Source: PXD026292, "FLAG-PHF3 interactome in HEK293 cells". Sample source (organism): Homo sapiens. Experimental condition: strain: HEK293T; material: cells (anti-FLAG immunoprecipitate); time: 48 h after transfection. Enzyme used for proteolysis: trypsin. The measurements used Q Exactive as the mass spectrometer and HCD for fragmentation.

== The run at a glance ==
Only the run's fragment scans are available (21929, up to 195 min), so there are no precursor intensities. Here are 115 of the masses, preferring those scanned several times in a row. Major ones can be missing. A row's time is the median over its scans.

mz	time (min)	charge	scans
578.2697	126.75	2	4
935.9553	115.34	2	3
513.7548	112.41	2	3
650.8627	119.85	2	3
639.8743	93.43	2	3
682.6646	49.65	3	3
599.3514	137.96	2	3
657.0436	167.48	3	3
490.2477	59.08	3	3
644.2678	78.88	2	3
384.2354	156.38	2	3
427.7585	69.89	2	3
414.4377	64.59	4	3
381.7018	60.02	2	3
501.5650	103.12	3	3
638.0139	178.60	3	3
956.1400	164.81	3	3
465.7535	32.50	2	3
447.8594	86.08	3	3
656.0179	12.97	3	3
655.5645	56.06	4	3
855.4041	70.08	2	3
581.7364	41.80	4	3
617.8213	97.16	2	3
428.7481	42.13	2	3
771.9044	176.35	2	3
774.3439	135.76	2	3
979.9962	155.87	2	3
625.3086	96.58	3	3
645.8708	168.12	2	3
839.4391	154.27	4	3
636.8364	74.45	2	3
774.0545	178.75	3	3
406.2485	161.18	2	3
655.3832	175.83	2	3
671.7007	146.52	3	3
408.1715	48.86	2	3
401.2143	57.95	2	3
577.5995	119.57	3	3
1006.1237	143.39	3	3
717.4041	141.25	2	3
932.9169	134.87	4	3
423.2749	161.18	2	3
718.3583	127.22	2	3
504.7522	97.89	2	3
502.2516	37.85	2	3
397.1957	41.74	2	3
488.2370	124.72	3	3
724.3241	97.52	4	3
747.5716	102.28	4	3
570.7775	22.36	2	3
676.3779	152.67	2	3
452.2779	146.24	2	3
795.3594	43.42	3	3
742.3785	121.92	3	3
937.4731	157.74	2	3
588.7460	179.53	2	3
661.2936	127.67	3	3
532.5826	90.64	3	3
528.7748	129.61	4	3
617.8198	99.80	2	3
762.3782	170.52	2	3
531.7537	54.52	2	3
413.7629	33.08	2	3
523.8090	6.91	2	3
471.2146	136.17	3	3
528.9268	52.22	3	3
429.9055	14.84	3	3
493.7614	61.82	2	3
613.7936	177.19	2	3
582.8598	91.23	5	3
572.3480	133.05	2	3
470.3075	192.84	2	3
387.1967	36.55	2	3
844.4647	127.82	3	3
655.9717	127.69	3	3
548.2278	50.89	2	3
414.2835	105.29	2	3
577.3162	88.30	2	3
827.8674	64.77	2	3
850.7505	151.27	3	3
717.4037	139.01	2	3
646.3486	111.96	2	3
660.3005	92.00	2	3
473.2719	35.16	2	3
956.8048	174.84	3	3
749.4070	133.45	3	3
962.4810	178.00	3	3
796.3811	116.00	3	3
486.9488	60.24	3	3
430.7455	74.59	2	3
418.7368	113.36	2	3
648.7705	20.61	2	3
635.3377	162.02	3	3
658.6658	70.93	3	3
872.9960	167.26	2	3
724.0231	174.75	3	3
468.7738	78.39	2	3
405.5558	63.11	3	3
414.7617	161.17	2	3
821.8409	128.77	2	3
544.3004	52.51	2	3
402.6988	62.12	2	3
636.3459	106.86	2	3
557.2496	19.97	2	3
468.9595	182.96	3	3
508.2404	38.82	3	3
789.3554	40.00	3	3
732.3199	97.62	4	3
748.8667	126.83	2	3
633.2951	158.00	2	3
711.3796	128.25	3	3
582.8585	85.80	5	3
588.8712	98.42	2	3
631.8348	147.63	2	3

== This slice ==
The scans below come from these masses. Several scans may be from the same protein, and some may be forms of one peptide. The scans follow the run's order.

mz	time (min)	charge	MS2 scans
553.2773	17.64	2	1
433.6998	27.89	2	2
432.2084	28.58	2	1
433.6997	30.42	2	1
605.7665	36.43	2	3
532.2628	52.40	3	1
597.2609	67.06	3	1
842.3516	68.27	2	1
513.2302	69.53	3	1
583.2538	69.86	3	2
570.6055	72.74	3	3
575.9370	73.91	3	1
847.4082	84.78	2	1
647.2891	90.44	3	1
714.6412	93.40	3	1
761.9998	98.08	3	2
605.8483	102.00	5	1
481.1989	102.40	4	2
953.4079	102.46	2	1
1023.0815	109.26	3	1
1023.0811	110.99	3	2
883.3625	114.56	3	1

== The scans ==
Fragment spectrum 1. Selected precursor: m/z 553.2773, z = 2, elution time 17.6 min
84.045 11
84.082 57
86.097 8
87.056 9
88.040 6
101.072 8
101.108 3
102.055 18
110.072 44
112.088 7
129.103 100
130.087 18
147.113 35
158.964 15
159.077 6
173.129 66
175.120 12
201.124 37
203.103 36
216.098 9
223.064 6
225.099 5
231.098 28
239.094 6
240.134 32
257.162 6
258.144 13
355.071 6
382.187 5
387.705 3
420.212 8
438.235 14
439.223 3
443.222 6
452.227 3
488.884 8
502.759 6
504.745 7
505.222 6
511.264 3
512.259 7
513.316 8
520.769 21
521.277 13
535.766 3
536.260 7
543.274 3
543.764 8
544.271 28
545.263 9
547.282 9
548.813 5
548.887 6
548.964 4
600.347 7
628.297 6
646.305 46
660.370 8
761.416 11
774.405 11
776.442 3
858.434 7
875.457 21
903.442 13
Ranking:
1. TENTLERN[Deamidated]K - 98%
From: PHD finger protein 3 (PHF3, Q92576)
Peaks accounted for: imm(E-H2O) 84.045; imm(K-NH3) 84.082; imm(L/I) 86.097; imm(N) 87.056; imm(K) 101.108; imm(E) 102.055; imm(R-NH3) 112.088; y_1-H2O 129.103; y_1-NH3 130.087; y_1 147.113; a_2 203.103; b_2 231.098; y_7++ 438.235; y_8++ 502.759; precursor-H2O++ 544.271; y_4 547.282; y_5 660.370; y_6 761.416; y_7-NH3 858.434; y_7 875.457

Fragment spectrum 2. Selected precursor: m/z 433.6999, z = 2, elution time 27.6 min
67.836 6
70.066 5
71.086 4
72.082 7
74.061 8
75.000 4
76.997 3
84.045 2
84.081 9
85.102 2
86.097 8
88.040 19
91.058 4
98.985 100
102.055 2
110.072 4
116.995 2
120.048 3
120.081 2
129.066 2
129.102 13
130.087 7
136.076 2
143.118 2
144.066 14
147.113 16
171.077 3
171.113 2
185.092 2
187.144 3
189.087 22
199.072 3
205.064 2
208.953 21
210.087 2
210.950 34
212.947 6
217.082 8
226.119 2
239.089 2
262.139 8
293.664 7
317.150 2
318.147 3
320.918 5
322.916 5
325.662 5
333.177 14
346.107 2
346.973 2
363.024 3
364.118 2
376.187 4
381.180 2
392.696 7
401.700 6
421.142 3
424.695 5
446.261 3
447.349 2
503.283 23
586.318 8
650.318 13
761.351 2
Ranking:
1. DTM[Oxidation]GIADK - 99%
From: PHD finger protein 3 (PHF3, Q92576)
Peaks accounted for: imm(T) 74.061; imm(K-NH3) 84.081; imm(L/I) 86.097; a_1 88.040; y_1-H2O 129.102; y_1-NH3 130.087; y_1 147.113; a_2 189.087; b_2-H2O 199.072; b_2 217.082; y_2 262.139; y_6-CH4SO++ 293.664; y_6-NH3++ 317.150; internal M[Oxidation]GI 318.147; y_6++ 325.662; y_3 333.177; b_3-H2O 346.107; b_3 364.118; y_7++ 376.187; precursor-CH4SO++ 401.700; b_4 421.142; precursor-H2O++ 424.695; y_4 446.261; y_5 503.283; y_6-CH4SO 586.318; y_6 650.318

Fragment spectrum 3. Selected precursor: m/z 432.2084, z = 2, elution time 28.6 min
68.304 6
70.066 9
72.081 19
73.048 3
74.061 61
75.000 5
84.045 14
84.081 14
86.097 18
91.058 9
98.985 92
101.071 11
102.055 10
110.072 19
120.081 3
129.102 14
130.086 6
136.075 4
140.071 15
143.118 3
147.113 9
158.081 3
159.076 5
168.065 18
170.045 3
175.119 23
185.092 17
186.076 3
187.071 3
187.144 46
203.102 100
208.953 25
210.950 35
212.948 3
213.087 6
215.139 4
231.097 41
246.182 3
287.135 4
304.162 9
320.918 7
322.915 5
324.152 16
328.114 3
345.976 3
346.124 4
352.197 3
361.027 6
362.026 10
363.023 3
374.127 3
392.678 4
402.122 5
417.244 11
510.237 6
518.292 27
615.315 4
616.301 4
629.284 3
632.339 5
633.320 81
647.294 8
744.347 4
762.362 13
Ranking:
1. TEN[Deamidated]TLER - 99%
From: PHD finger protein 3 (PHF3, Q92576)
Peaks accounted for: a_1 74.061; imm(E-H2O) 84.045; imm(L/I) 86.097; imm(E) 102.055; y_1 175.119; internal TL-CO 187.144; a_2 203.102; b_2-H2O 213.087; internal TL 215.139; b_2 231.097; y_2-NH3 287.135; y_2 304.162; b_3-H2O 328.114; b_3 346.124; y_3 417.244; y_4 518.292; y_5-H2O 615.315; y_5 633.320; y_6-H2O 744.347; y_6 762.362

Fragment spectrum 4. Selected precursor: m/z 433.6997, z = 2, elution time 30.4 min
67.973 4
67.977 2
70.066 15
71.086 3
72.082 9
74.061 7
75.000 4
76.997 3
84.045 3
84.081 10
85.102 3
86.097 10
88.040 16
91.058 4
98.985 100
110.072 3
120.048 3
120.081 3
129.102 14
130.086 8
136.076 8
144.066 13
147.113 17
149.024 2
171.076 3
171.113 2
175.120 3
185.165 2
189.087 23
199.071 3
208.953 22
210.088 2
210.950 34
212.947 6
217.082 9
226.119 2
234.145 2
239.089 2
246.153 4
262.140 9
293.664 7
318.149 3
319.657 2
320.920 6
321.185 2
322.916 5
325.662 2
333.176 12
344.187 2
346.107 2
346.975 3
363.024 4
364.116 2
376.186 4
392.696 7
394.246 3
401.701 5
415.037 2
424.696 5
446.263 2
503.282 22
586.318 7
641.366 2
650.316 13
The same precursor as scan 2, but 3 min later. Recurring here: that scan's y_1, y_2, y_3, y_4, y_5, y_6, y_6++ and y_7++.
Ranking:
1. DTM[Oxidation]GIADK - 99%
From: PHD finger protein 3 (PHF3, Q92576)
Peaks accounted for: imm(T) 74.061; imm(K-NH3) 84.081; imm(L/I) 86.097; a_1 88.040; y_1-H2O 129.102; y_1-NH3 130.086; y_1 147.113; a_2 189.087; b_2-H2O 199.071; b_2 217.082; y_2 262.140; y_6-CH4SO++ 293.664; internal M[Oxidation]GI 318.149; y_6++ 325.662; y_3 333.176; y_7-CH4SO++ 344.187; b_3-H2O 346.107; b_3 364.116; y_7++ 376.186; precursor-CH4SO++ 401.701; precursor-H2O++ 424.696; y_4 446.263; y_5 503.282; y_6-CH4SO 586.318; y_6 650.316

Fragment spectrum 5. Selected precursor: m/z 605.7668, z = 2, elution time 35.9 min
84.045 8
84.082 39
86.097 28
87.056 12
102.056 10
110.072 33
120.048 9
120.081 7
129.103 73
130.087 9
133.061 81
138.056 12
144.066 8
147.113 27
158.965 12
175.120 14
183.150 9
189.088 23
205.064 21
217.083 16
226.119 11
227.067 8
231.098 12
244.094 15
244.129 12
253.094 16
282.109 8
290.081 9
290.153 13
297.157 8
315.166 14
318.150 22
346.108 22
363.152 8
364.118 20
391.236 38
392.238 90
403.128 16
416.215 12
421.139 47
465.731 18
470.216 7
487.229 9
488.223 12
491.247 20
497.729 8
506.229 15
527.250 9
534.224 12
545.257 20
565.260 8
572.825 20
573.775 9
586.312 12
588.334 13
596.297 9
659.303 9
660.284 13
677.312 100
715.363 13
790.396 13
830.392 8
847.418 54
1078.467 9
Compared with scan 2, this peptide measures about 344.13 Da heavier. The peaks in common include that scan's b_2, b_3 and b_4. Shifted by that mass, divided by the ion's charge: that scan's y_1 to 491.247 (y_4 here), y_3 to 677.312 (y_6 here), y_4 to 790.396 (y_7 here), y_5 to 847.418 (y_8 here), y_6++ to 497.729 (y_9++ here).
Ranking:
1. DTM[Oxidation]GIADKTEN - 99%
From: PHD finger protein 3 (PHF3, Q92576)
Peaks accounted for: imm(E-H2O) 84.045; imm(K-NH3) 84.082; imm(L/I) 86.097; imm(N) 87.056; imm(E) 102.056; y_1 133.061; a_2 189.088; internal M[Oxidation]G 205.064; b_2 217.083; internal TE 231.098; y_2-H2O 244.094; internal DK 244.129; internal ADK 315.166; internal M[Oxidation]GI 318.150; b_3-H2O 346.108; y_3 363.152; b_3 364.118; b_4-H2O 403.128; internal ADKT 416.215; b_4 421.139; y_9-CH4SO++ 465.731; y_4 491.247; y_9++ 497.729; a_5 506.229; b_5 534.224; y_6-H2O 659.303; y_6-NH3 660.284; y_6 677.312; y_7 790.396; y_8-NH3 830.392; y_8 847.418; b_10 1078.467

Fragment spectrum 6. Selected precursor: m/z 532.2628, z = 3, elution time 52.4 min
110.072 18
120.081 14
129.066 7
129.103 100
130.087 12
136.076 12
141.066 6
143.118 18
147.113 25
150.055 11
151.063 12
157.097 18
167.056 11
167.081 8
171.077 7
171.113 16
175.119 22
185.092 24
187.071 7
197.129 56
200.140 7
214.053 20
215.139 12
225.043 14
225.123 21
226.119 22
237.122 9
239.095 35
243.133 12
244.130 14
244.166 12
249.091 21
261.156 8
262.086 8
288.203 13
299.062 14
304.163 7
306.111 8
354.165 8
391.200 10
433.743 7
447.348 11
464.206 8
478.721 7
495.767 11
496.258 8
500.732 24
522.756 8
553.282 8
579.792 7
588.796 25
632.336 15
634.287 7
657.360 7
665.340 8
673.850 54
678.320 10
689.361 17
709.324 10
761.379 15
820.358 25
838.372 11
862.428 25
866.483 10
Ranking:
1. TM[Oxidation]GIADKTENTLER - 99%
From: PHD finger protein 3 (PHF3, Q92576)
Peaks accounted for: y_1 175.119; b_2-CH4SO 185.092; b_2 249.091; y_2 304.163; b_3 306.111; y_8++ 495.767; y_9++ 553.282; y_10-H2O++ 579.792; y_10++ 588.796; y_5 632.336; y_12-NH3++ 665.340; y_12++ 673.850; y_6 761.379; y_7 862.428

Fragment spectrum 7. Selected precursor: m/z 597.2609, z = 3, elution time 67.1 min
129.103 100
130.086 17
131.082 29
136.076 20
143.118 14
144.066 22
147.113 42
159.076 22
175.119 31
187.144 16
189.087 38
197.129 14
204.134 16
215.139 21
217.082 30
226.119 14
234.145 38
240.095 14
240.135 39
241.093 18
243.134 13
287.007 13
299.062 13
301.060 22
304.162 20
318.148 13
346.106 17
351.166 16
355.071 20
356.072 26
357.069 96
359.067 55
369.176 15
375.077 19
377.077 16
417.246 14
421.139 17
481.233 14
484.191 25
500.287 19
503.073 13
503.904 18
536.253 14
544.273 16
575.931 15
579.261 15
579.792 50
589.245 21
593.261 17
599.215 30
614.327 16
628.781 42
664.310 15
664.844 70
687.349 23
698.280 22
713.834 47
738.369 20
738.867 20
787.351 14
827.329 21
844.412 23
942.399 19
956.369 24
Compared with scan 6, this peptide measures about 194.99 Da heavier. Recurring here: that scan's y_1 and y_2. Moved by the same mass, divided by the ion's charge: that scan's y_8++ to 593.261 (y_9++ here).
Ranking:
1. DTM[Oxidation]GIADKTENT[Phospho]LER - 95%
From: PHD finger protein 3 (PHF3, Q92576)
Peaks accounted for: y_1 175.119; a_2 189.087; b_2 217.082; y_2 304.162; internal M[Oxidation]GI 318.148; b_3-H2O 346.106; y_3 417.246; b_4 421.139; y_4-H3PO4 500.287; y_9-H3PO4++ 544.273; precursor-CH4SO+++ 575.931; y_10-H3PO4++ 579.792; y_9++ 593.261; y_5-H3PO4 614.327; y_10++ 628.781; y_12-H3PO4++ 664.844; y_12++ 713.834; y_13-H3PO4++ 738.369; y_13-H3PO4++ iso1 738.867; y_13++ 787.351; y_7-H3PO4 844.412; y_7 942.399

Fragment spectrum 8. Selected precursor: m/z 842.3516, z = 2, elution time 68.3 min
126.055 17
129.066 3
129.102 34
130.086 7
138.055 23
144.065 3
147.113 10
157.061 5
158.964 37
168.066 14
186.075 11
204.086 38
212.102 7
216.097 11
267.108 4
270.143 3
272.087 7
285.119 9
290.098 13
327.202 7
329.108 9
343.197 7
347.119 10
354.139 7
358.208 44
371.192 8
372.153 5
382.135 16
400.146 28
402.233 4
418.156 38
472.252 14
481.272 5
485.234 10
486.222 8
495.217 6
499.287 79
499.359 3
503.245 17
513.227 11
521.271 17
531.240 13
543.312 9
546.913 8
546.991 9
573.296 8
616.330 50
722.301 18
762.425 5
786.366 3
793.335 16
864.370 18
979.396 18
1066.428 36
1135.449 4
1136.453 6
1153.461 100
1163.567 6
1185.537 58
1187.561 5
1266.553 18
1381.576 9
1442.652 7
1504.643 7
Ranking:
1. AGSSDISSDAAC[Methylthio]TNPNK - 99%
From: PHD finger protein 3 (PHF3, Q92576)
Peaks accounted for: b_2 129.066; y_1-H2O 129.102; y_1-NH3 130.086; y_1 147.113; internal NP 212.102; b_3 216.097; internal SSD-H2O 272.087; b_4-H2O 285.119; internal SSD 290.098; internal GSSD 347.119; y_3 358.208; b_5-H2O 400.146; b_5 418.156; y_4 472.252; a_6 503.245; b_6-H2O 513.227; b_6 531.240; y_5 573.296; y_6 722.301; y_7 793.335; y_8 864.370; y_9 979.396; y_10 1066.428; y_11-H2O 1135.449; y_11 1153.461; y_12 1266.553; y_13 1381.576

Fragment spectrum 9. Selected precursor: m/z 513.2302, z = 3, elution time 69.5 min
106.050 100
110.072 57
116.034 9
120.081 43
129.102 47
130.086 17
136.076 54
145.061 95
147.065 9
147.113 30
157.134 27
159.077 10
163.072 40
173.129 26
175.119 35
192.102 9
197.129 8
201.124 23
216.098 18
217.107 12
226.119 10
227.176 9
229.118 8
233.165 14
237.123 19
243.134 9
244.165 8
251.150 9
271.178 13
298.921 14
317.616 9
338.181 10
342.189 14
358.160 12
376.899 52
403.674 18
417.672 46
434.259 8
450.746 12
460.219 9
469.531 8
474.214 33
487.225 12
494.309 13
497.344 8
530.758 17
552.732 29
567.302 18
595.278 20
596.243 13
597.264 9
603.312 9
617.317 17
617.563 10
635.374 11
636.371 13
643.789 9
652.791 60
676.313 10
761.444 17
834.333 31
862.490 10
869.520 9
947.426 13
Ranking:
1. LSHEDDHILEDAGS - 99%
From: PHD finger protein 3 (PHF3, Q92576)
Peaks accounted for: y_1 106.050; imm(H) 110.072; y_2-H2O 145.061; y_2 163.072; a_2 173.129; b_2 201.124; y_3-H2O 216.098; internal IL 227.176; internal LE 243.134; internal HI 251.150; b_3 338.181; internal LED 358.160; b_7++ 417.672; b_8++ 474.214; b_9++ 530.758; b_10++ 595.278; b_11-H2O++ 643.789; b_11++ 652.791; b_7 834.333; b_8 947.426

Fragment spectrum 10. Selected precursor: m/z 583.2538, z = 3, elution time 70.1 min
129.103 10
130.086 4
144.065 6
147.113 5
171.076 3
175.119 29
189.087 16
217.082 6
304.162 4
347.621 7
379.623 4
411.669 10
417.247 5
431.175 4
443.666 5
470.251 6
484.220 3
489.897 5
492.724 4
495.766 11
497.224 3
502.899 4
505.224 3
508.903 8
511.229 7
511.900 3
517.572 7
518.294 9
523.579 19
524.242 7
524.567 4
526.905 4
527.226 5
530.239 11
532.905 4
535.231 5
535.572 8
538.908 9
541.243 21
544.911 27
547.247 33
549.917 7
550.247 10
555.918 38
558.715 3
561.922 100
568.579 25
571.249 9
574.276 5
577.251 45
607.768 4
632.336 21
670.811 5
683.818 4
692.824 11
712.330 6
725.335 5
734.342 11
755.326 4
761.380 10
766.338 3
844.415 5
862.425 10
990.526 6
Against scan 7, this peptide measures about 42.02 Da lighter. The peaks in common include that scan's b_2, y_1, y_2 and y_3. Shifted by that mass, divided by the ion's charge: that scan's y_10++ to 607.768, y_12++ to 692.824, y_13++ to 766.338.
Ranking:
1. DTM[Oxidation]GIADKTENTLER plus a calcium ion in place of two protons (+37.947 Da), site not determined - 90%
From: PHD finger protein 3 (PHF3, Q92576)
Peaks accounted for: y_1 175.119; a_2 189.087; b_2 217.082; y_2 304.162; y_3 417.247; b_8++ 443.666; y_8++ 495.766; y_13+++ 511.229; y_4 518.294; y_14+++ 544.911; b_10++ 558.715; precursor-CH4SO+++ 561.922; precursor-H2O+++ 577.251; y_10++ 607.768; y_5 632.336; y_12-H2O++ 683.818; y_12++ 692.824; y_13-CH4SO++ 734.342; y_6 761.380; y_13++ 766.338; y_7-H2O 844.415; y_7 862.425; y_8 990.526

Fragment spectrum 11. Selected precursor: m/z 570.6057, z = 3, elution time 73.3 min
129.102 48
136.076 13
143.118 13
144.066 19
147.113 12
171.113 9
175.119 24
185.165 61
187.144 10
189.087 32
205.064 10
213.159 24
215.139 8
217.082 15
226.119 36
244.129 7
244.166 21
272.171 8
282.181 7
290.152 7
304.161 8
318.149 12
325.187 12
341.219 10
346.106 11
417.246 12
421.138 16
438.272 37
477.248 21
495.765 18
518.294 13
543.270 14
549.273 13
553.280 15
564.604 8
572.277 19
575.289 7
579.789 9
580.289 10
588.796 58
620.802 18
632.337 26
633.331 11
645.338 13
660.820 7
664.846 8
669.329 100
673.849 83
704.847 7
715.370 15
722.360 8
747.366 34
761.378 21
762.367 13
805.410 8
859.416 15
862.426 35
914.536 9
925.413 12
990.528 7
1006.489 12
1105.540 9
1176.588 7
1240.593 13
Against scan 10, this peptide measures about 37.94 Da lighter. The peaks in common include scan 10's y_2, y_3, y_4, y_5, y_6, y_7, y_8 and y_8++. Shifted by that mass, divided by the ion's charge: scan 10's y_10++ to 588.796, y_12++ to 673.849, y_13++ to 747.366.
Ranking:
1. DTM[Oxidation]GIADKTENTLER - 99%
From: PHD finger protein 3 (PHF3, Q92576)
Peaks accounted for: internal GI-CO 143.118; internal GI 171.113; y_1 175.119; internal TL-CO 187.144; a_2 189.087; internal M[Oxidation]G 205.064; internal TL 215.139; b_2 217.082; internal DK 244.129; y_2 304.161; internal M[Oxidation]GI 318.149; b_3-H2O 346.106; y_3 417.246; b_4 421.138; y_8++ 495.765; y_4 518.294; precursor-CH4SO+++ 549.273; y_9++ 553.280; precursor-H2O+++ 564.604; y_10-H2O++ 579.789; y_10-NH3++ 580.289; y_10++ 588.796; y_5 632.337; y_11++ 645.338; y_12-H2O++ 664.846; y_12++ 673.849; y_13-CH4SO++ 715.370; y_13++ 747.366; y_6 761.378; y_7 862.426; y_8 990.528; y_9 1105.540; y_10 1176.588

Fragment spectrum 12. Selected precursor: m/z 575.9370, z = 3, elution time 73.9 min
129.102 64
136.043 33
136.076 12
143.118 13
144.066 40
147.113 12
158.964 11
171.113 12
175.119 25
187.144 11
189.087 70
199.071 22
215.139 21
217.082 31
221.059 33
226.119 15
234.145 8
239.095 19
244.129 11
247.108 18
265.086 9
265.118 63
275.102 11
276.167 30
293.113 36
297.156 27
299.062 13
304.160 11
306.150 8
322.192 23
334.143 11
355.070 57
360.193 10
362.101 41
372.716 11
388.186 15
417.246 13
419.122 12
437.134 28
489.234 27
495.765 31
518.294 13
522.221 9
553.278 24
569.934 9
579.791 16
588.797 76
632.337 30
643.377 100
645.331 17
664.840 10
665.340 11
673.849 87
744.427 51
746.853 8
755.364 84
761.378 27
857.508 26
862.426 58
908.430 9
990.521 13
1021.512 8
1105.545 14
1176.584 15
Against scan 11, this peptide measures about 15.99 Da heavier. Shared peaks include scan 11's y_7, y_8, y_8++, y_9, y_9++, y_10, y_10++ and y_12++. Moved by the same mass, divided by the ion's charge: that scan's b_4 to 437.134, y_13++ to 755.364.
Ranking:
1. DTM[Dioxidation]GIADKTENTLER - 90%
From: PHD finger protein 3 (PHF3, Q92576)
Peaks accounted for: internal GI-CO 143.118; internal GI 171.113; y_1 175.119; internal TL-CO 187.144; a_2 189.087; b_2-H2O 199.071; internal TL 215.139; b_2 217.082; internal M[Dioxidation]G 221.059; internal DK 244.129; internal TM[Dioxidation] 265.086; y_2 304.160; internal M[Dioxidation]GI 334.143; b_3-H2O 362.101; y_3 417.246; b_4-H2O 419.122; b_4 437.134; y_8++ 495.765; y_4 518.294; y_9++ 553.278; precursor-H2O+++ 569.934; y_10-H2O++ 579.791; y_10++ 588.797; y_5 632.337; y_12-H2O++ 664.840; y_12-NH3++ 665.340; y_12++ 673.849; y_13-NH3++ 746.853; y_13++ 755.364; y_6 761.378; y_7 862.426; y_8 990.521; y_9 1105.545; y_10 1176.584

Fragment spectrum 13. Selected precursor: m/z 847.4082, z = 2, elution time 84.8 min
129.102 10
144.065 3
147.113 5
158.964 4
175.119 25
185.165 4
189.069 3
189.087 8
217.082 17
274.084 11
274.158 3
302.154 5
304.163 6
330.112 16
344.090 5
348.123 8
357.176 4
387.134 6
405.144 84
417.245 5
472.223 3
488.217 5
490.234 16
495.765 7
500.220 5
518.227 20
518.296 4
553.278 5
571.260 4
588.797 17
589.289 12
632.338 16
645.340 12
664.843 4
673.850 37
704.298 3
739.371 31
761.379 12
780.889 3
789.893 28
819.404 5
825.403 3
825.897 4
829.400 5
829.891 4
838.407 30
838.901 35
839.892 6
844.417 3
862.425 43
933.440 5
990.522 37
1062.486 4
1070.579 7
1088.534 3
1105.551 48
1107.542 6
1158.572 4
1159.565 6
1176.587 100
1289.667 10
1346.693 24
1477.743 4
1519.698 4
Against scan 11, this peptide measures about 15.99 Da lighter. Recurring here: scan 11's y_8, y_8++, y_9, y_9++, y_10, y_10++, y_11++ and y_12++. Moved by the same mass, divided by the ion's charge: that scan's b_4 to 405.144, y_13++ to 739.371.
Ranking:
1. DTMGIADKTENTLER - 99%
From: PHD finger protein 3 (PHF3, Q92576)
Peaks accounted for: y_1 175.119; internal MG 189.069; a_2 189.087; b_2 217.082; internal MGI 302.154; y_2 304.163; b_3-H2O 330.112; b_3 348.123; internal GIAD 357.176; b_4-H2O 387.134; b_4 405.144; y_3 417.245; a_5 490.234; y_8++ 495.765; b_5-H2O 500.220; b_5 518.227; y_4 518.296; y_9++ 553.278; b_6-H2O 571.260; y_10++ 588.797; y_5 632.338; y_11++ 645.340; y_12-H2O++ 664.843; y_12++ 673.850; b_7 704.298; y_13++ 739.371; y_6 761.379; y_14-H2O++ 780.889; y_14++ 789.893; precursor-H2O++ 838.407; precursor-NH3++ 838.901; y_7-H2O 844.417; y_7 862.425; b_9 933.440; y_8 990.522; b_10 1062.486; y_9-NH3 1088.534; y_9 1105.551; y_10-H2O 1158.572; y_10-NH3 1159.565; y_10 1176.587; y_11 1289.667; y_12 1346.693; y_13 1477.743; b_14 1519.698

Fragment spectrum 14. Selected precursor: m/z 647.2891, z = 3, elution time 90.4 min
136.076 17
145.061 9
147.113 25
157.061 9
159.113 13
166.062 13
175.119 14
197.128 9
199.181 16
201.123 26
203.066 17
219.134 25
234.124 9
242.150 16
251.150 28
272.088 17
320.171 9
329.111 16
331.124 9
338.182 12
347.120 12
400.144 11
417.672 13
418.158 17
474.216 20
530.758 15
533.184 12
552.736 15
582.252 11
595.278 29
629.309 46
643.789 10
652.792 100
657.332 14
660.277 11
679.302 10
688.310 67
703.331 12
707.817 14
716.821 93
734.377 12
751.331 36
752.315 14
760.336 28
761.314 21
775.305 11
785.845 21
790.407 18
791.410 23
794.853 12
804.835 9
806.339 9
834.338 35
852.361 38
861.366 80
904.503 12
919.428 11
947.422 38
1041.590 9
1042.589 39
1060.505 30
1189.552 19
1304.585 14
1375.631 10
Against scan 9, this peptide measures about 402.18 Da heavier. Recurring here: scan 9's b_3, b_7, b_7++, b_8, b_8++, b_9++, b_10++ and b_11++.
Ranking:
1. LSHEDDHILEDAGSSDIS - 99%
From: PHD finger protein 3 (PHF3, Q92576)
Peaks accounted for: internal GS 145.061; b_2 201.123; internal SD 203.066; y_2 219.134; internal HI 251.150; b_3-H2O 320.171; internal DAGS 331.124; b_3 338.182; internal GSSD 347.120; b_7++ 417.672; b_8++ 474.216; b_9++ 530.758; b_5 582.252; b_10++ 595.278; b_11-H2O++ 643.789; b_11++ 652.792; b_12-H2O++ 679.302; b_12++ 688.310; b_13-H2O++ 707.817; b_13++ 716.821; b_14-H2O++ 751.331; b_14++ 760.336; b_15-H2O++ 794.853; a_7 806.339; b_7 834.338; b_16-H2O++ 852.361; b_16++ 861.366; a_8 919.428; b_8 947.422; b_9 1060.505; b_10 1189.552; b_11 1304.585

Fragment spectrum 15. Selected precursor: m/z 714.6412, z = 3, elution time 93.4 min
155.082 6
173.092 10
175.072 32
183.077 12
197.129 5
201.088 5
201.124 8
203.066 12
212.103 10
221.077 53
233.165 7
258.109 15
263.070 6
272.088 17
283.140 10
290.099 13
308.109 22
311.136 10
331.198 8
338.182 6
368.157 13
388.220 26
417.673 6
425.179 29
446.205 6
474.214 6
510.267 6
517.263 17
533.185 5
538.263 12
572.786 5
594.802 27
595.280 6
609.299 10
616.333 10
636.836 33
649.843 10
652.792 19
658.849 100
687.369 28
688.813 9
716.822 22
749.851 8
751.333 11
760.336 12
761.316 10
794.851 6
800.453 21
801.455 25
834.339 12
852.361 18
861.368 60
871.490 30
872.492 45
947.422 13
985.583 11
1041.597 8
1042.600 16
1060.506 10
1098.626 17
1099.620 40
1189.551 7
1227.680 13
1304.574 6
Relative to scan 14, the neutral mass is about 202.06 Da heavier. The peaks in common include that scan's b_9, b_10, b_10++, b_11, b_11++, b_13++, b_14++ and b_16++.
Ranking:
1. LSHEDDHILEDAGSSDISSD - 99%
From: PHD finger protein 3 (PHF3, Q92576)
Peaks accounted for: b_2 201.124; y_2-H2O 203.066; y_2 221.077; y_3-H2O 290.099; y_3 308.109; b_3 338.182; b_7++ 417.673; b_8++ 474.214; b_10++ 595.280; b_11++ 652.792; b_13++ 716.822; b_14-H2O++ 751.333; b_14++ 760.336; b_15-H2O++ 794.851; b_7 834.339; b_16-H2O++ 852.361; b_16++ 861.368; b_8 947.422; b_9 1060.506; b_10 1189.551; b_11 1304.574

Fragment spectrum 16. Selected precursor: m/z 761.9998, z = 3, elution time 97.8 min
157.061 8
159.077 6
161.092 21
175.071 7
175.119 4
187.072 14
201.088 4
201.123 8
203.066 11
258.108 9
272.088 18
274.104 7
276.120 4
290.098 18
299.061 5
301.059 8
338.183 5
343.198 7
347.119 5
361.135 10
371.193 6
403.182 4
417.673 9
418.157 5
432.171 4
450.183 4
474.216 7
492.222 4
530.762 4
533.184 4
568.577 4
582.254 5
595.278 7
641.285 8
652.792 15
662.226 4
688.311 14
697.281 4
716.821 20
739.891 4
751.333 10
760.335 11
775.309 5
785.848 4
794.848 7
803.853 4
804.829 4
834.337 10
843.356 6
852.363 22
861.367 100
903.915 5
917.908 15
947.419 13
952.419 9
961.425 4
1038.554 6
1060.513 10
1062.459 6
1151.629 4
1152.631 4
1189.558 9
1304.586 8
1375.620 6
Relative to scan 15, this peptide measures about 142.08 Da heavier. The peaks in common include scan 15's b_9, b_10, b_10++, b_11, b_11++, b_13++, b_14++ and b_16++. Moved by the same mass: scan 15's y_3 to 450.183 (y_5 here).
Ranking:
1. LSHEDDHILEDAGSSDISSDAA - 99%
From: PHD finger protein 3 (PHF3, Q92576)
Peaks accounted for: internal SS-H2O 157.061; internal DA-CO 159.077; y_2 161.092; internal SS 175.071; internal DA 187.072; b_2 201.123; internal SD 203.066; y_3-H2O 258.108; internal SSD-H2O 272.088; internal SDA 274.104; y_3 276.120; internal SSD 290.098; b_3 338.183; internal GSSD 347.119; internal SSDA 361.135; internal SSDI 403.182; b_7++ 417.673; y_5-H2O 432.171; y_5 450.183; b_8++ 474.216; b_9++ 530.762; b_5 582.254; b_10++ 595.278; b_11++ 652.792; b_12++ 688.311; b_6 697.281; b_13++ 716.821; b_14-H2O++ 751.333; b_14++ 760.335; b_15-H2O++ 794.848; b_15++ 803.853; b_7 834.337; y_9 852.363; b_16++ 861.367; b_17++ 917.908; b_8 947.419; b_18-H2O++ 952.419; b_18++ 961.425; b_9 1060.513; b_20++ 1062.459; b_10 1189.558; b_11 1304.586; b_12 1375.620

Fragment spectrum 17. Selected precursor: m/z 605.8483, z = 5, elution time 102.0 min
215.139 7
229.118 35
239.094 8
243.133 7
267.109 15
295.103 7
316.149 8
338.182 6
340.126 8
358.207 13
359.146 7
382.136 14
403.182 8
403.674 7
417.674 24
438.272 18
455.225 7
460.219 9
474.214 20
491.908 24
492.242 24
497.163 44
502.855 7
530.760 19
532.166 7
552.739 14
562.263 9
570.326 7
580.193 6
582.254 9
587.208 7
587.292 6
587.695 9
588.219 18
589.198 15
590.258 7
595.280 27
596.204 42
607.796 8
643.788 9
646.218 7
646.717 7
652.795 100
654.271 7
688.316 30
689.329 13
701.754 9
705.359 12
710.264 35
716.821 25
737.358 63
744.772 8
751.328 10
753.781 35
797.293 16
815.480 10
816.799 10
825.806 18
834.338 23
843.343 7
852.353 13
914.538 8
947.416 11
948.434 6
Ranking:
1. LSHEDDHILEDAGSSDISSDAAC[Methylthio]TNPNK with a calcium ion in place of two protons (+37.947 Da) (unlocalised) - 40%
2. other - 60%
From: PHD finger protein 3 (PHF3, Q92576), if the peptide is right
Peaks accounted for: internal LE-CO 215.139; internal DI 229.118; internal LE 243.133; internal HE 267.109; internal SDI 316.149; b_3 338.182; y_3 358.207; internal HED 382.136; internal SSDI 403.182; b_7++ 417.674; y_4-NH3 455.225; b_8++ 474.214; internal HEDD 497.163; b_9++ 530.760; b_5 582.254; y_11-H2O++ 587.208; y_11-NH3++ 587.695; b_10++ 595.280; y_11++ 596.204; b_11-H2O++ 643.788; b_11++ 652.795; b_12++ 688.316; y_13-NH3++ 701.754; y_13++ 710.264; b_13++ 716.821; y_14-H2O++ 744.772; b_14-H2O++ 751.328; y_14++ 753.781; y_15++ 797.293; y_16-H2O++ 816.799; y_16++ 825.806; b_7 834.338; b_16-H2O++ 852.353; b_8 947.416

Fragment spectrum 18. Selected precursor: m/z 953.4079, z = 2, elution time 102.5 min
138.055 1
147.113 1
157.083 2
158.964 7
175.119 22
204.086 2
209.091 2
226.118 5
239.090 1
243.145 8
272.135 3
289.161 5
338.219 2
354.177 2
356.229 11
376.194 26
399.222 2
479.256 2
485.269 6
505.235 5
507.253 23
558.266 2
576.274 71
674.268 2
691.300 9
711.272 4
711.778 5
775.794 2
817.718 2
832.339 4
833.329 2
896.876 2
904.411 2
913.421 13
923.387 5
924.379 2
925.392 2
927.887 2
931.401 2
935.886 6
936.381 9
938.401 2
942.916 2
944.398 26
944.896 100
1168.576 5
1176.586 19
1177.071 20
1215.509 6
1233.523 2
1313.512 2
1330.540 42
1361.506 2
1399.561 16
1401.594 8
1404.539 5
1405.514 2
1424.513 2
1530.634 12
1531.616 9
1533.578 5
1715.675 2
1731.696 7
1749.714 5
Ranking:
1. NKIEPLGYC[Methylthio]EDAESNR, carrying a sodium ion in place of a proton (+21.982 Da) at an undetermined site - 90%
From: PHD finger protein 3 (PHF3, Q92576)
Peaks accounted for: y_1 175.119; b_2-NH3 226.118; b_2 243.145; y_2-NH3 272.135; y_2 289.161; b_3-H2O 338.219; b_3 356.229; y_3 376.194; a_4 479.256; y_4 505.235; b_4 507.253; y_5-H2O 558.266; y_5 576.274; y_6-NH3 674.268; y_6 691.300; y_13++ 775.794; y_14++ 832.339; precursor-H2O++ 944.398; precursor-NH3++ 944.896; b_10 1215.509; b_11-NH3 1313.512; b_11 1330.540; y_12 1399.561; b_13 1530.634; b_15 1731.696

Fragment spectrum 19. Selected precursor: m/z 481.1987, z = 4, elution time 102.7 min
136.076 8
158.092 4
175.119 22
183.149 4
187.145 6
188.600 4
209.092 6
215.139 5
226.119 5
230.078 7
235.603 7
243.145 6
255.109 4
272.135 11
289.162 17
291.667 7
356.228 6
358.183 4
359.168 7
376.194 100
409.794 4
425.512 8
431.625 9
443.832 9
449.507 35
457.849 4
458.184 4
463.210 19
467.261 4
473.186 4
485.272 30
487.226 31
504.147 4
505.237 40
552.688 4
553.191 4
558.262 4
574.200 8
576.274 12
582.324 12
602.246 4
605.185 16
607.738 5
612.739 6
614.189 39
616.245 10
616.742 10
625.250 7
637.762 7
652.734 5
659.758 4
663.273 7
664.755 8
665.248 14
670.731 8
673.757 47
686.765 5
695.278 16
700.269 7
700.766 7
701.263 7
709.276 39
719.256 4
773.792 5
Against scan 18, the neutral mass is about 15.96 Da heavier. Shared peaks include that scan's b_2, b_3, y_1, y_2, y_3, y_4 and y_5.
Ranking:
1. NKIEPLGYC[Methylthio]EDAESNR with a calcium ion in place of two protons (+37.947 Da) (unlocalised) - 90%
From: PHD finger protein 3 (PHF3, Q92576)
Peaks accounted for: imm(Y) 136.076; y_1-NH3 158.092; y_1 175.119; y_3++ 188.600; b_2-NH3 226.119; b_2 243.145; y_2-NH3 272.135; y_2 289.162; b_5++ 291.667; b_3 356.228; y_3-H2O 358.183; y_3-NH3 359.168; y_3 376.194; b_4-H2O 467.261; b_4 485.272; y_4-H2O 487.226; y_8++ 504.147; y_4 505.237; y_5-H2O 558.262; y_5 576.274; b_5 582.324; y_10-H2O++ 605.185; y_10++ 614.189; b_11-H2O++ 664.755; b_11-NH3++ 665.248; y_11++ 670.731; b_11++ 673.757; b_12-H2O++ 700.269; b_12-NH3++ 700.766; b_12-NH3++ iso1 701.263; b_12++ 709.276; y_12++ 719.256; b_13++ 773.792

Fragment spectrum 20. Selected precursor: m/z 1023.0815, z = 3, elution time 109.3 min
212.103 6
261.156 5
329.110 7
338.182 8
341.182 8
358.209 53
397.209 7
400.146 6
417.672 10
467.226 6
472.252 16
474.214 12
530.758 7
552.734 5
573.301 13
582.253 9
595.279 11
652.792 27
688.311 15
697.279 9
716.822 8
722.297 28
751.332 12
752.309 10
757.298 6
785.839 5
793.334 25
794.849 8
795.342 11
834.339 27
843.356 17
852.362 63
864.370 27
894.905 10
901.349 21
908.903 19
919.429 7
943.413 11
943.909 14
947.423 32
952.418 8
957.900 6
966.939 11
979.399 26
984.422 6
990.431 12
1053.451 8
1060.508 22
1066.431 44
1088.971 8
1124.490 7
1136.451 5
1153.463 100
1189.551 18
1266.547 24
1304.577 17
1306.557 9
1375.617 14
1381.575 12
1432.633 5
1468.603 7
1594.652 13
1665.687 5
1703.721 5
Against scan 16, this peptide measures about 783.25 Da heavier. Recurring here: scan 16's b_9++, b_10, b_10++, b_11, b_11++, b_12, b_12++ and b_13++.
Ranking:
1. LSHEDDHILEDAGS[Phospho]SDISSDAAC[Methylthio]TNPNK - 98%
From: PHD finger protein 3 (PHF3, Q92576)
Peaks accounted for: internal NP 212.103; y_2 261.156; b_3 338.182; y_3-NH3 341.182; y_3 358.209; b_7++ 417.672; b_4 467.226; y_4 472.252; b_8++ 474.214; b_9++ 530.758; y_5 573.301; b_5 582.253; b_10++ 595.279; b_11++ 652.792; b_12++ 688.311; b_6 697.279; b_13++ 716.822; y_6 722.297; b_14-H3PO4++ 751.332; y_7 793.334; b_15-H3PO4++ 794.849; b_7 834.339; b_16-H3PO4++ 852.362; y_8 864.370; b_16++ 901.349; b_17-H3PO4++ 908.903; a_8 919.429; b_8 947.423; b_18-H3PO4++ 952.418; b_17++ 957.900; y_9 979.399; precursor-H3PO4+++ 990.431; b_20-H3PO4++ 1053.451; b_9 1060.508; y_10 1066.431; b_21-H3PO4++ 1088.971; b_22-H3PO4++ 1124.490; y_11 1153.463; b_10 1189.551; y_12 1266.547; b_11 1304.577; b_12 1375.617; y_13 1381.575; b_13 1432.633; y_14 1468.603; y_16-H3PO4 1594.652; y_17-H3PO4 1665.687; b_16-H3PO4 1703.721

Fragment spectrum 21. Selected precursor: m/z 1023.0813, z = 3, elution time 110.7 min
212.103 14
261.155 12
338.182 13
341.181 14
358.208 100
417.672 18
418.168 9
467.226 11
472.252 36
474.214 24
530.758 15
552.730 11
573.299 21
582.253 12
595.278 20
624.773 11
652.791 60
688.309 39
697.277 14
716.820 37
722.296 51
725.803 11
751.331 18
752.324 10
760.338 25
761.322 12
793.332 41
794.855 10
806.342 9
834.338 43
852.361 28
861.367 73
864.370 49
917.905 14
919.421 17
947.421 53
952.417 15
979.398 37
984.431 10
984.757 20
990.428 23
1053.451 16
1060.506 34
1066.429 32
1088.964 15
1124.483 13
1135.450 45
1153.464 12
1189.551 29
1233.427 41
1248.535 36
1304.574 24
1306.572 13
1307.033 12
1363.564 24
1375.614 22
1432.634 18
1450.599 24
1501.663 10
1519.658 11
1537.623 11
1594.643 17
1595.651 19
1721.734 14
The same precursor as scan 20. A modification may sit on another residue here, which would move the fragments between the two sites. Recurring here: scan 20's y_3, y_4, y_5, y_6, y_7, y_8, y_9 and y_10.
Ranking:
1. LSHEDDHILEDAGSSDIS[Phospho]SDAAC[Methylthio]TNPNK - 95%
From: PHD finger protein 3 (PHF3, Q92576)
Peaks accounted for: internal NP 212.103; y_2 261.155; b_3 338.182; y_3-NH3 341.181; y_3 358.208; b_7++ 417.672; b_4 467.226; y_4 472.252; b_8++ 474.214; b_9++ 530.758; y_5 573.299; b_5 582.253; b_10++ 595.278; y_12-H3PO4++ 624.773; b_11++ 652.791; b_12++ 688.309; b_6 697.277; b_13++ 716.820; y_6 722.296; y_14-H3PO4++ 725.803; b_14-H2O++ 751.331; b_14++ 760.338; y_7 793.332; a_7 806.342; b_7 834.338; b_16-H2O++ 852.361; b_16++ 861.367; y_8 864.370; b_17++ 917.905; a_8 919.421; b_8 947.421; b_18-H3PO4++ 952.417; y_9 979.398; precursor-H3PO4+++ 990.428; b_20-H3PO4++ 1053.451; b_9 1060.506; y_10 1066.429; b_21-H3PO4++ 1088.964; b_22-H3PO4++ 1124.483; y_11-H3PO4 1135.450; b_10 1189.551; y_11 1233.427; y_12-H3PO4 1248.535; b_11 1304.574; y_13-H3PO4 1363.564; b_12 1375.614; b_13 1432.634; y_14-H3PO4 1450.599; b_14-H2O 1501.663; b_14 1519.658; y_15-H3PO4 1537.623; y_16-H3PO4 1594.643; y_16-H3PO4 iso1 1595.651; b_16 1721.734

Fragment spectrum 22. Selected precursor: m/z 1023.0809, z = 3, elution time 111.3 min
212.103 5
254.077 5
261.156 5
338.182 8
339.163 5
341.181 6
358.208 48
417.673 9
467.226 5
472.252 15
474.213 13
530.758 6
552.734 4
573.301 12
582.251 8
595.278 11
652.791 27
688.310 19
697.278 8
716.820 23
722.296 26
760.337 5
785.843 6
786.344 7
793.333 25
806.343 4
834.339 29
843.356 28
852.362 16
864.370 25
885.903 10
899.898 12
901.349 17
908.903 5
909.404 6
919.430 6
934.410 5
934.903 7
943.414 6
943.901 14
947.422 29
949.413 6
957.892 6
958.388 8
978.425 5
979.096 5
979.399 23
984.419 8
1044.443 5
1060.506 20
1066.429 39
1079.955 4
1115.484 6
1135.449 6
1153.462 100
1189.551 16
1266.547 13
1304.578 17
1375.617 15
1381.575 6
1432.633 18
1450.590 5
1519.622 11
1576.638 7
Same precursor as scan 21. A modification may sit on another residue here, which would move the fragments between the two sites. Shared peaks include that scan's y_3, y_4, y_5, y_6, y_7, y_8, y_9 and y_10.
Ranking:
1. LSHEDDHILEDAGSS[Phospho]DISSDAAC[Methylthio]TNPNK - 85%
2. LSHEDDHILEDAGS[Phospho]SDISSDAAC[Methylthio]TNPNK - 15%
The doubt is over which residue is modified.
From: PHD finger protein 3 (PHF3, Q92576)
Fragments explained for the first candidate: internal NP 212.103; y_2 261.156; b_3 338.182; y_3-NH3 341.181; y_3 358.208; b_7++ 417.673; b_4 467.226; y_4 472.252; b_8++ 474.213; b_9++ 530.758; y_5 573.301; b_5 582.251; b_10++ 595.278; b_11++ 652.791; b_12++ 688.310; b_6 697.278; b_13++ 716.820; y_6 722.296; b_14++ 760.337; y_7 793.333; a_7 806.343; b_7 834.339; b_16-H3PO4++ 852.362; y_8 864.370; b_16++ 901.349; b_17-H3PO4++ 908.903; b_17-H3PO4++ iso1 909.404; a_8 919.430; b_8 947.422; b_17++ 957.892; b_17++ iso1 958.388; y_9 979.399; b_9 1060.506; y_10 1066.429; y_11-H2O 1135.449; y_11 1153.462; b_10 1189.551; y_12 1266.547; b_11 1304.578; b_12 1375.617; y_13 1381.575; b_13 1432.633; y_14-H3PO4 1450.590

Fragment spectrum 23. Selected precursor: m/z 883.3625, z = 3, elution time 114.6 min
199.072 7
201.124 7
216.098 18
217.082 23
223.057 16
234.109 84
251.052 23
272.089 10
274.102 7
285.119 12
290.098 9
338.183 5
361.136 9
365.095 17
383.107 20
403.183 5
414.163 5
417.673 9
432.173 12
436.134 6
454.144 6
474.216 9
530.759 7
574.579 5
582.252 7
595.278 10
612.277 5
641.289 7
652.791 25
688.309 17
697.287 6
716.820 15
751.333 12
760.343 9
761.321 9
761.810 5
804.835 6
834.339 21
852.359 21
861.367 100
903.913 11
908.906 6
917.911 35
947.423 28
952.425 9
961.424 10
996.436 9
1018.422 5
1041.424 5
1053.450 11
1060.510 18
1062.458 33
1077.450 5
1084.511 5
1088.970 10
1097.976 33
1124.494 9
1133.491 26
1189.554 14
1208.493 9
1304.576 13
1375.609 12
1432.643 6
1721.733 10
Compared with scan 16, the neutral mass is about 364.09 Da heavier. Shared peaks include that scan's b_12, b_12++, b_13++, b_14++, b_16++, b_17++, b_18++ and b_20++.
Ranking:
1. LSHEDDHILEDAGSSDISSDAAC[Methylthio]TN - 99%
From: PHD finger protein 3 (PHF3, Q92576)
Peaks accounted for: b_2 201.124; y_2-H2O 216.098; y_2-NH3 217.082; internal C[Methylthio]T-CO 223.057; y_2 234.109; internal C[Methylthio]T 251.052; internal SSD-H2O 272.089; internal SDA 274.102; internal SSD 290.098; b_3 338.183; internal SSDA 361.136; y_3-H2O 365.095; y_3 383.107; internal SSDI 403.183; b_7++ 417.673; y_4-H2O 436.134; y_4 454.144; b_8++ 474.216; b_9++ 530.759; b_5 582.252; b_10++ 595.278; b_11++ 652.791; b_12++ 688.309; b_6 697.287; b_13++ 716.820; b_14-H2O++ 751.333; b_14++ 760.343; b_7 834.339; b_16-H2O++ 852.359; b_16++ 861.367; b_17-H2O++ 908.906; b_17++ 917.911; b_8 947.423; b_18-H2O++ 952.425; b_18++ 961.424; b_20-H2O++ 1053.450; b_9 1060.510; b_20++ 1062.458; b_21-H2O++ 1088.970; b_21++ 1097.976; b_22-H2O++ 1124.494; b_22++ 1133.491; b_10 1189.554; b_11 1304.576; b_12 1375.609; b_13 1432.643; b_16 1721.733

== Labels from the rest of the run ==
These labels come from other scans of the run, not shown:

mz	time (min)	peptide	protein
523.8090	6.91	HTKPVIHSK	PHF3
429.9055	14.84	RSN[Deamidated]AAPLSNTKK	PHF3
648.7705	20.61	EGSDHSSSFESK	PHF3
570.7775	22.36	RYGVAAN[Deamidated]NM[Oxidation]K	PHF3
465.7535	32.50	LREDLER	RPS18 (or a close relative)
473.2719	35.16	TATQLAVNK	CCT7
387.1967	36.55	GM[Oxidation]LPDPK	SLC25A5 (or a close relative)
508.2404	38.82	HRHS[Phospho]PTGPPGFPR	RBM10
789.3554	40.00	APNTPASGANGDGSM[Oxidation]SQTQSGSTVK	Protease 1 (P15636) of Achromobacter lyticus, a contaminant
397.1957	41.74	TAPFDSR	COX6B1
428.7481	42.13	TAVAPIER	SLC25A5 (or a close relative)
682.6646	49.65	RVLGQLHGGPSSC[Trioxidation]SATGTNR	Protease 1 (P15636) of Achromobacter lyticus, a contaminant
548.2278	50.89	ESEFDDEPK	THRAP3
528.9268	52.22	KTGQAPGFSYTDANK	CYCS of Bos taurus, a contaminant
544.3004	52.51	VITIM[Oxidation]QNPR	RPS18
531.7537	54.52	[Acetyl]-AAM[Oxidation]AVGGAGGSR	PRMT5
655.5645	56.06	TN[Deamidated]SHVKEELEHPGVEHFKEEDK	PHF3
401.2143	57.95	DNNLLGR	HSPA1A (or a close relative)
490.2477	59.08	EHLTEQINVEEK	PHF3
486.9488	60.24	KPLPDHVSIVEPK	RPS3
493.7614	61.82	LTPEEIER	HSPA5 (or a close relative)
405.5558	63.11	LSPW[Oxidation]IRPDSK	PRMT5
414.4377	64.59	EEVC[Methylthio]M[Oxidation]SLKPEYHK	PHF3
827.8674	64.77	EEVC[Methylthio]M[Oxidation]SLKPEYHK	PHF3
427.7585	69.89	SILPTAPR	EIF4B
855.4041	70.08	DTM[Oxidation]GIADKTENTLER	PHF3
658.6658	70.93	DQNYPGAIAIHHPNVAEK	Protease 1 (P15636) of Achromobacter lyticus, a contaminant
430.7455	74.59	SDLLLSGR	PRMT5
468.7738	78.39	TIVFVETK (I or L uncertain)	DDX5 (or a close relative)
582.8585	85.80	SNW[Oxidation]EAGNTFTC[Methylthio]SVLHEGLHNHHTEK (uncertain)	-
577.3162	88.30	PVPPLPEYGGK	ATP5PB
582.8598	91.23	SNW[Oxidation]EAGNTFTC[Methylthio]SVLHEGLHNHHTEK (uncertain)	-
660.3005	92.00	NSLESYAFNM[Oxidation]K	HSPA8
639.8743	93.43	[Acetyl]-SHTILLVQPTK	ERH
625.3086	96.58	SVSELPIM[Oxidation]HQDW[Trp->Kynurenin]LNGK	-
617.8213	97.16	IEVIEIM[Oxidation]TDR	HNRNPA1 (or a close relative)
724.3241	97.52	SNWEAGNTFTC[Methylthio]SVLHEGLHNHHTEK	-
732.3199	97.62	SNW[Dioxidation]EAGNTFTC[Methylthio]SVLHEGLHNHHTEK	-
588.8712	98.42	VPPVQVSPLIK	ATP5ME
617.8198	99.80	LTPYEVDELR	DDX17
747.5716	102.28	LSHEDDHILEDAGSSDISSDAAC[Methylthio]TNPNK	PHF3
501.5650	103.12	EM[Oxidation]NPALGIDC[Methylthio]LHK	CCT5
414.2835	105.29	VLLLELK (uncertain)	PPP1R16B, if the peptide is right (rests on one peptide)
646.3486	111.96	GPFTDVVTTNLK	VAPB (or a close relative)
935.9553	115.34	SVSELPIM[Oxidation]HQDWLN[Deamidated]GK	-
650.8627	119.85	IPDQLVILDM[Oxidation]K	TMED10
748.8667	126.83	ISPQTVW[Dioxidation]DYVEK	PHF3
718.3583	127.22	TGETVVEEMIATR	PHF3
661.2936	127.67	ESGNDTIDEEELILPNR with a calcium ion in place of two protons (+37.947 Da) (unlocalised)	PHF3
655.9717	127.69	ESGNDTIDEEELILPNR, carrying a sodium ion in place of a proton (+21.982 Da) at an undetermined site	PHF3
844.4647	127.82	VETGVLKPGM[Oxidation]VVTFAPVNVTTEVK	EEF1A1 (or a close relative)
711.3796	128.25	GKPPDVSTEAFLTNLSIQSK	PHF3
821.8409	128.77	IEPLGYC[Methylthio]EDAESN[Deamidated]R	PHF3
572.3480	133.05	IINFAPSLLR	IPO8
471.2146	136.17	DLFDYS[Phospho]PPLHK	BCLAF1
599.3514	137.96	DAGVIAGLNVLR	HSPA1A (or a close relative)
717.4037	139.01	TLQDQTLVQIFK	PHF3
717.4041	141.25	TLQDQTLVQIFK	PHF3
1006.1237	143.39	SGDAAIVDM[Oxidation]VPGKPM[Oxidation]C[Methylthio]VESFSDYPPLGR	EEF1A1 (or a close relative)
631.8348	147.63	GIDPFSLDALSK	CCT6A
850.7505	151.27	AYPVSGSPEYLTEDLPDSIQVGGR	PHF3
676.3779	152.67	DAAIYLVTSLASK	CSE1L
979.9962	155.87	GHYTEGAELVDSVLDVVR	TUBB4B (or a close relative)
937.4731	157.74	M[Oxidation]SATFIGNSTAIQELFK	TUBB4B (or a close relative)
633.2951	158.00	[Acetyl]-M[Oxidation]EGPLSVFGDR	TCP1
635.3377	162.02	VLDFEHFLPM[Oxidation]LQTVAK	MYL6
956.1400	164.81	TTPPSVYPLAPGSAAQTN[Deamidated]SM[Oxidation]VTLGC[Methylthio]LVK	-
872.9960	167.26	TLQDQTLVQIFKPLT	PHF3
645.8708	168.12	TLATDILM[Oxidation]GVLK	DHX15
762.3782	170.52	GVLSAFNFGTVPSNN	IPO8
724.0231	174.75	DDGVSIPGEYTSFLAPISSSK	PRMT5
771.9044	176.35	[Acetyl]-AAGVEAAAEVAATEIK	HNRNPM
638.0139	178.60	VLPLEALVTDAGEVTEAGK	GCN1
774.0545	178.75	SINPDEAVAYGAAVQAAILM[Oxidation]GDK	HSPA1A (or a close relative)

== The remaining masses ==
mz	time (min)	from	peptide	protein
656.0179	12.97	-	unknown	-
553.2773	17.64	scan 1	TENTLERN[Deamidated]K	PHF3
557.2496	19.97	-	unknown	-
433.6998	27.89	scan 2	DTM[Oxidation]GIADK	PHF3
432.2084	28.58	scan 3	TEN[Deamidated]TLER	PHF3
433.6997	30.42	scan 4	DTM[Oxidation]GIADK	PHF3
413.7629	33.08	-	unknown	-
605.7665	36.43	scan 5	DTM[Oxidation]GIADKTEN	PHF3
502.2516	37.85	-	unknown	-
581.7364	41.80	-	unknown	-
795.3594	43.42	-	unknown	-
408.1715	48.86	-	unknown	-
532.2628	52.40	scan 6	TM[Oxidation]GIADKTENTLER	PHF3
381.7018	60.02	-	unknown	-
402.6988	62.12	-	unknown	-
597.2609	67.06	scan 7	DTM[Oxidation]GIADKTENT[Phospho]LER	PHF3
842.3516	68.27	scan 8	AGSSDISSDAAC[Methylthio]TNPNK	PHF3
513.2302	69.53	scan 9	LSHEDDHILEDAGS	PHF3
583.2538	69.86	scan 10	DTM[Oxidation]GIADKTENTLER + a calcium ion in place of two protons (+37.947 Da) (site open)	PHF3
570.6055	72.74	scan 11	DTM[Oxidation]GIADKTENTLER	PHF3
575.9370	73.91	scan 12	DTM[Dioxidation]GIADKTENTLER	PHF3
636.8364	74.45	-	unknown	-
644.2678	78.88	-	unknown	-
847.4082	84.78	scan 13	DTMGIADKTENTLER	PHF3
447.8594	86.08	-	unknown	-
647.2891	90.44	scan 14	LSHEDDHILEDAGSSDIS	PHF3
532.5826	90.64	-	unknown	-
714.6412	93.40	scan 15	LSHEDDHILEDAGSSDISSD	PHF3
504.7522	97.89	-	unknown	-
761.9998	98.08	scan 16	LSHEDDHILEDAGSSDISSDAA	PHF3
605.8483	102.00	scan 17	LSHEDDHILEDAGSSDISSDAAC[Methylthio]TNPNK plus a calcium ion in place of two protons (+37.947 Da), site not determined (only a guess)	PHF3, if the peptide is right
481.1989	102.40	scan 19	NKIEPLGYC[Methylthio]EDAESNR with a calcium ion in place of two protons (+37.947 Da) (unlocalised)	PHF3
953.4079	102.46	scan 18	NKIEPLGYC[Methylthio]EDAESNR and a sodium ion in place of a proton (+21.982 Da), position not fixed by the fragments	PHF3
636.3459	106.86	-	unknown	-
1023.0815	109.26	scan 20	LSHEDDHILEDAGS[Phospho]SDISSDAAC[Methylthio]TNPNK	PHF3
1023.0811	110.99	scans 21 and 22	LSHEDDHILEDAGSSDIS[Phospho]SDAAC[Methylthio]TNPNK	PHF3
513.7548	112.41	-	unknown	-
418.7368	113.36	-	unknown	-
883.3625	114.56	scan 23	LSHEDDHILEDAGSSDISSDAAC[Methylthio]TN	PHF3
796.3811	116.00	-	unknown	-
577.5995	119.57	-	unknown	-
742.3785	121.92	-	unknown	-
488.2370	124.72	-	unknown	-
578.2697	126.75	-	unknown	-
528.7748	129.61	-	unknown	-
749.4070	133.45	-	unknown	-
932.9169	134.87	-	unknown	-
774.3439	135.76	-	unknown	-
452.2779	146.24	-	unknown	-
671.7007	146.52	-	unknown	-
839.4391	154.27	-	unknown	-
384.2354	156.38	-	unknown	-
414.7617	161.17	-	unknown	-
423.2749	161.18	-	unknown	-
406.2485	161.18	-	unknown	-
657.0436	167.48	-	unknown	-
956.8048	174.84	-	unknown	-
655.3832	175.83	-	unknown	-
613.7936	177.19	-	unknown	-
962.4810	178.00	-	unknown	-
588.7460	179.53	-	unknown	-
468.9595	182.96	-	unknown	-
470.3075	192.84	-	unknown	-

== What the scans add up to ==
- Scans 1, 2, 3, 4, 5, 6, 7, 8, 9, 10, 11, 12, 13, 14, 15, 16, 18, 19, 20, 21, 22 and 23: 14 peptides of PHD finger protein 3 (PHF3, Q92576). These scans cover residues 328-355 and 379-409 of its 2039 residues. Scan 17 may belong here too.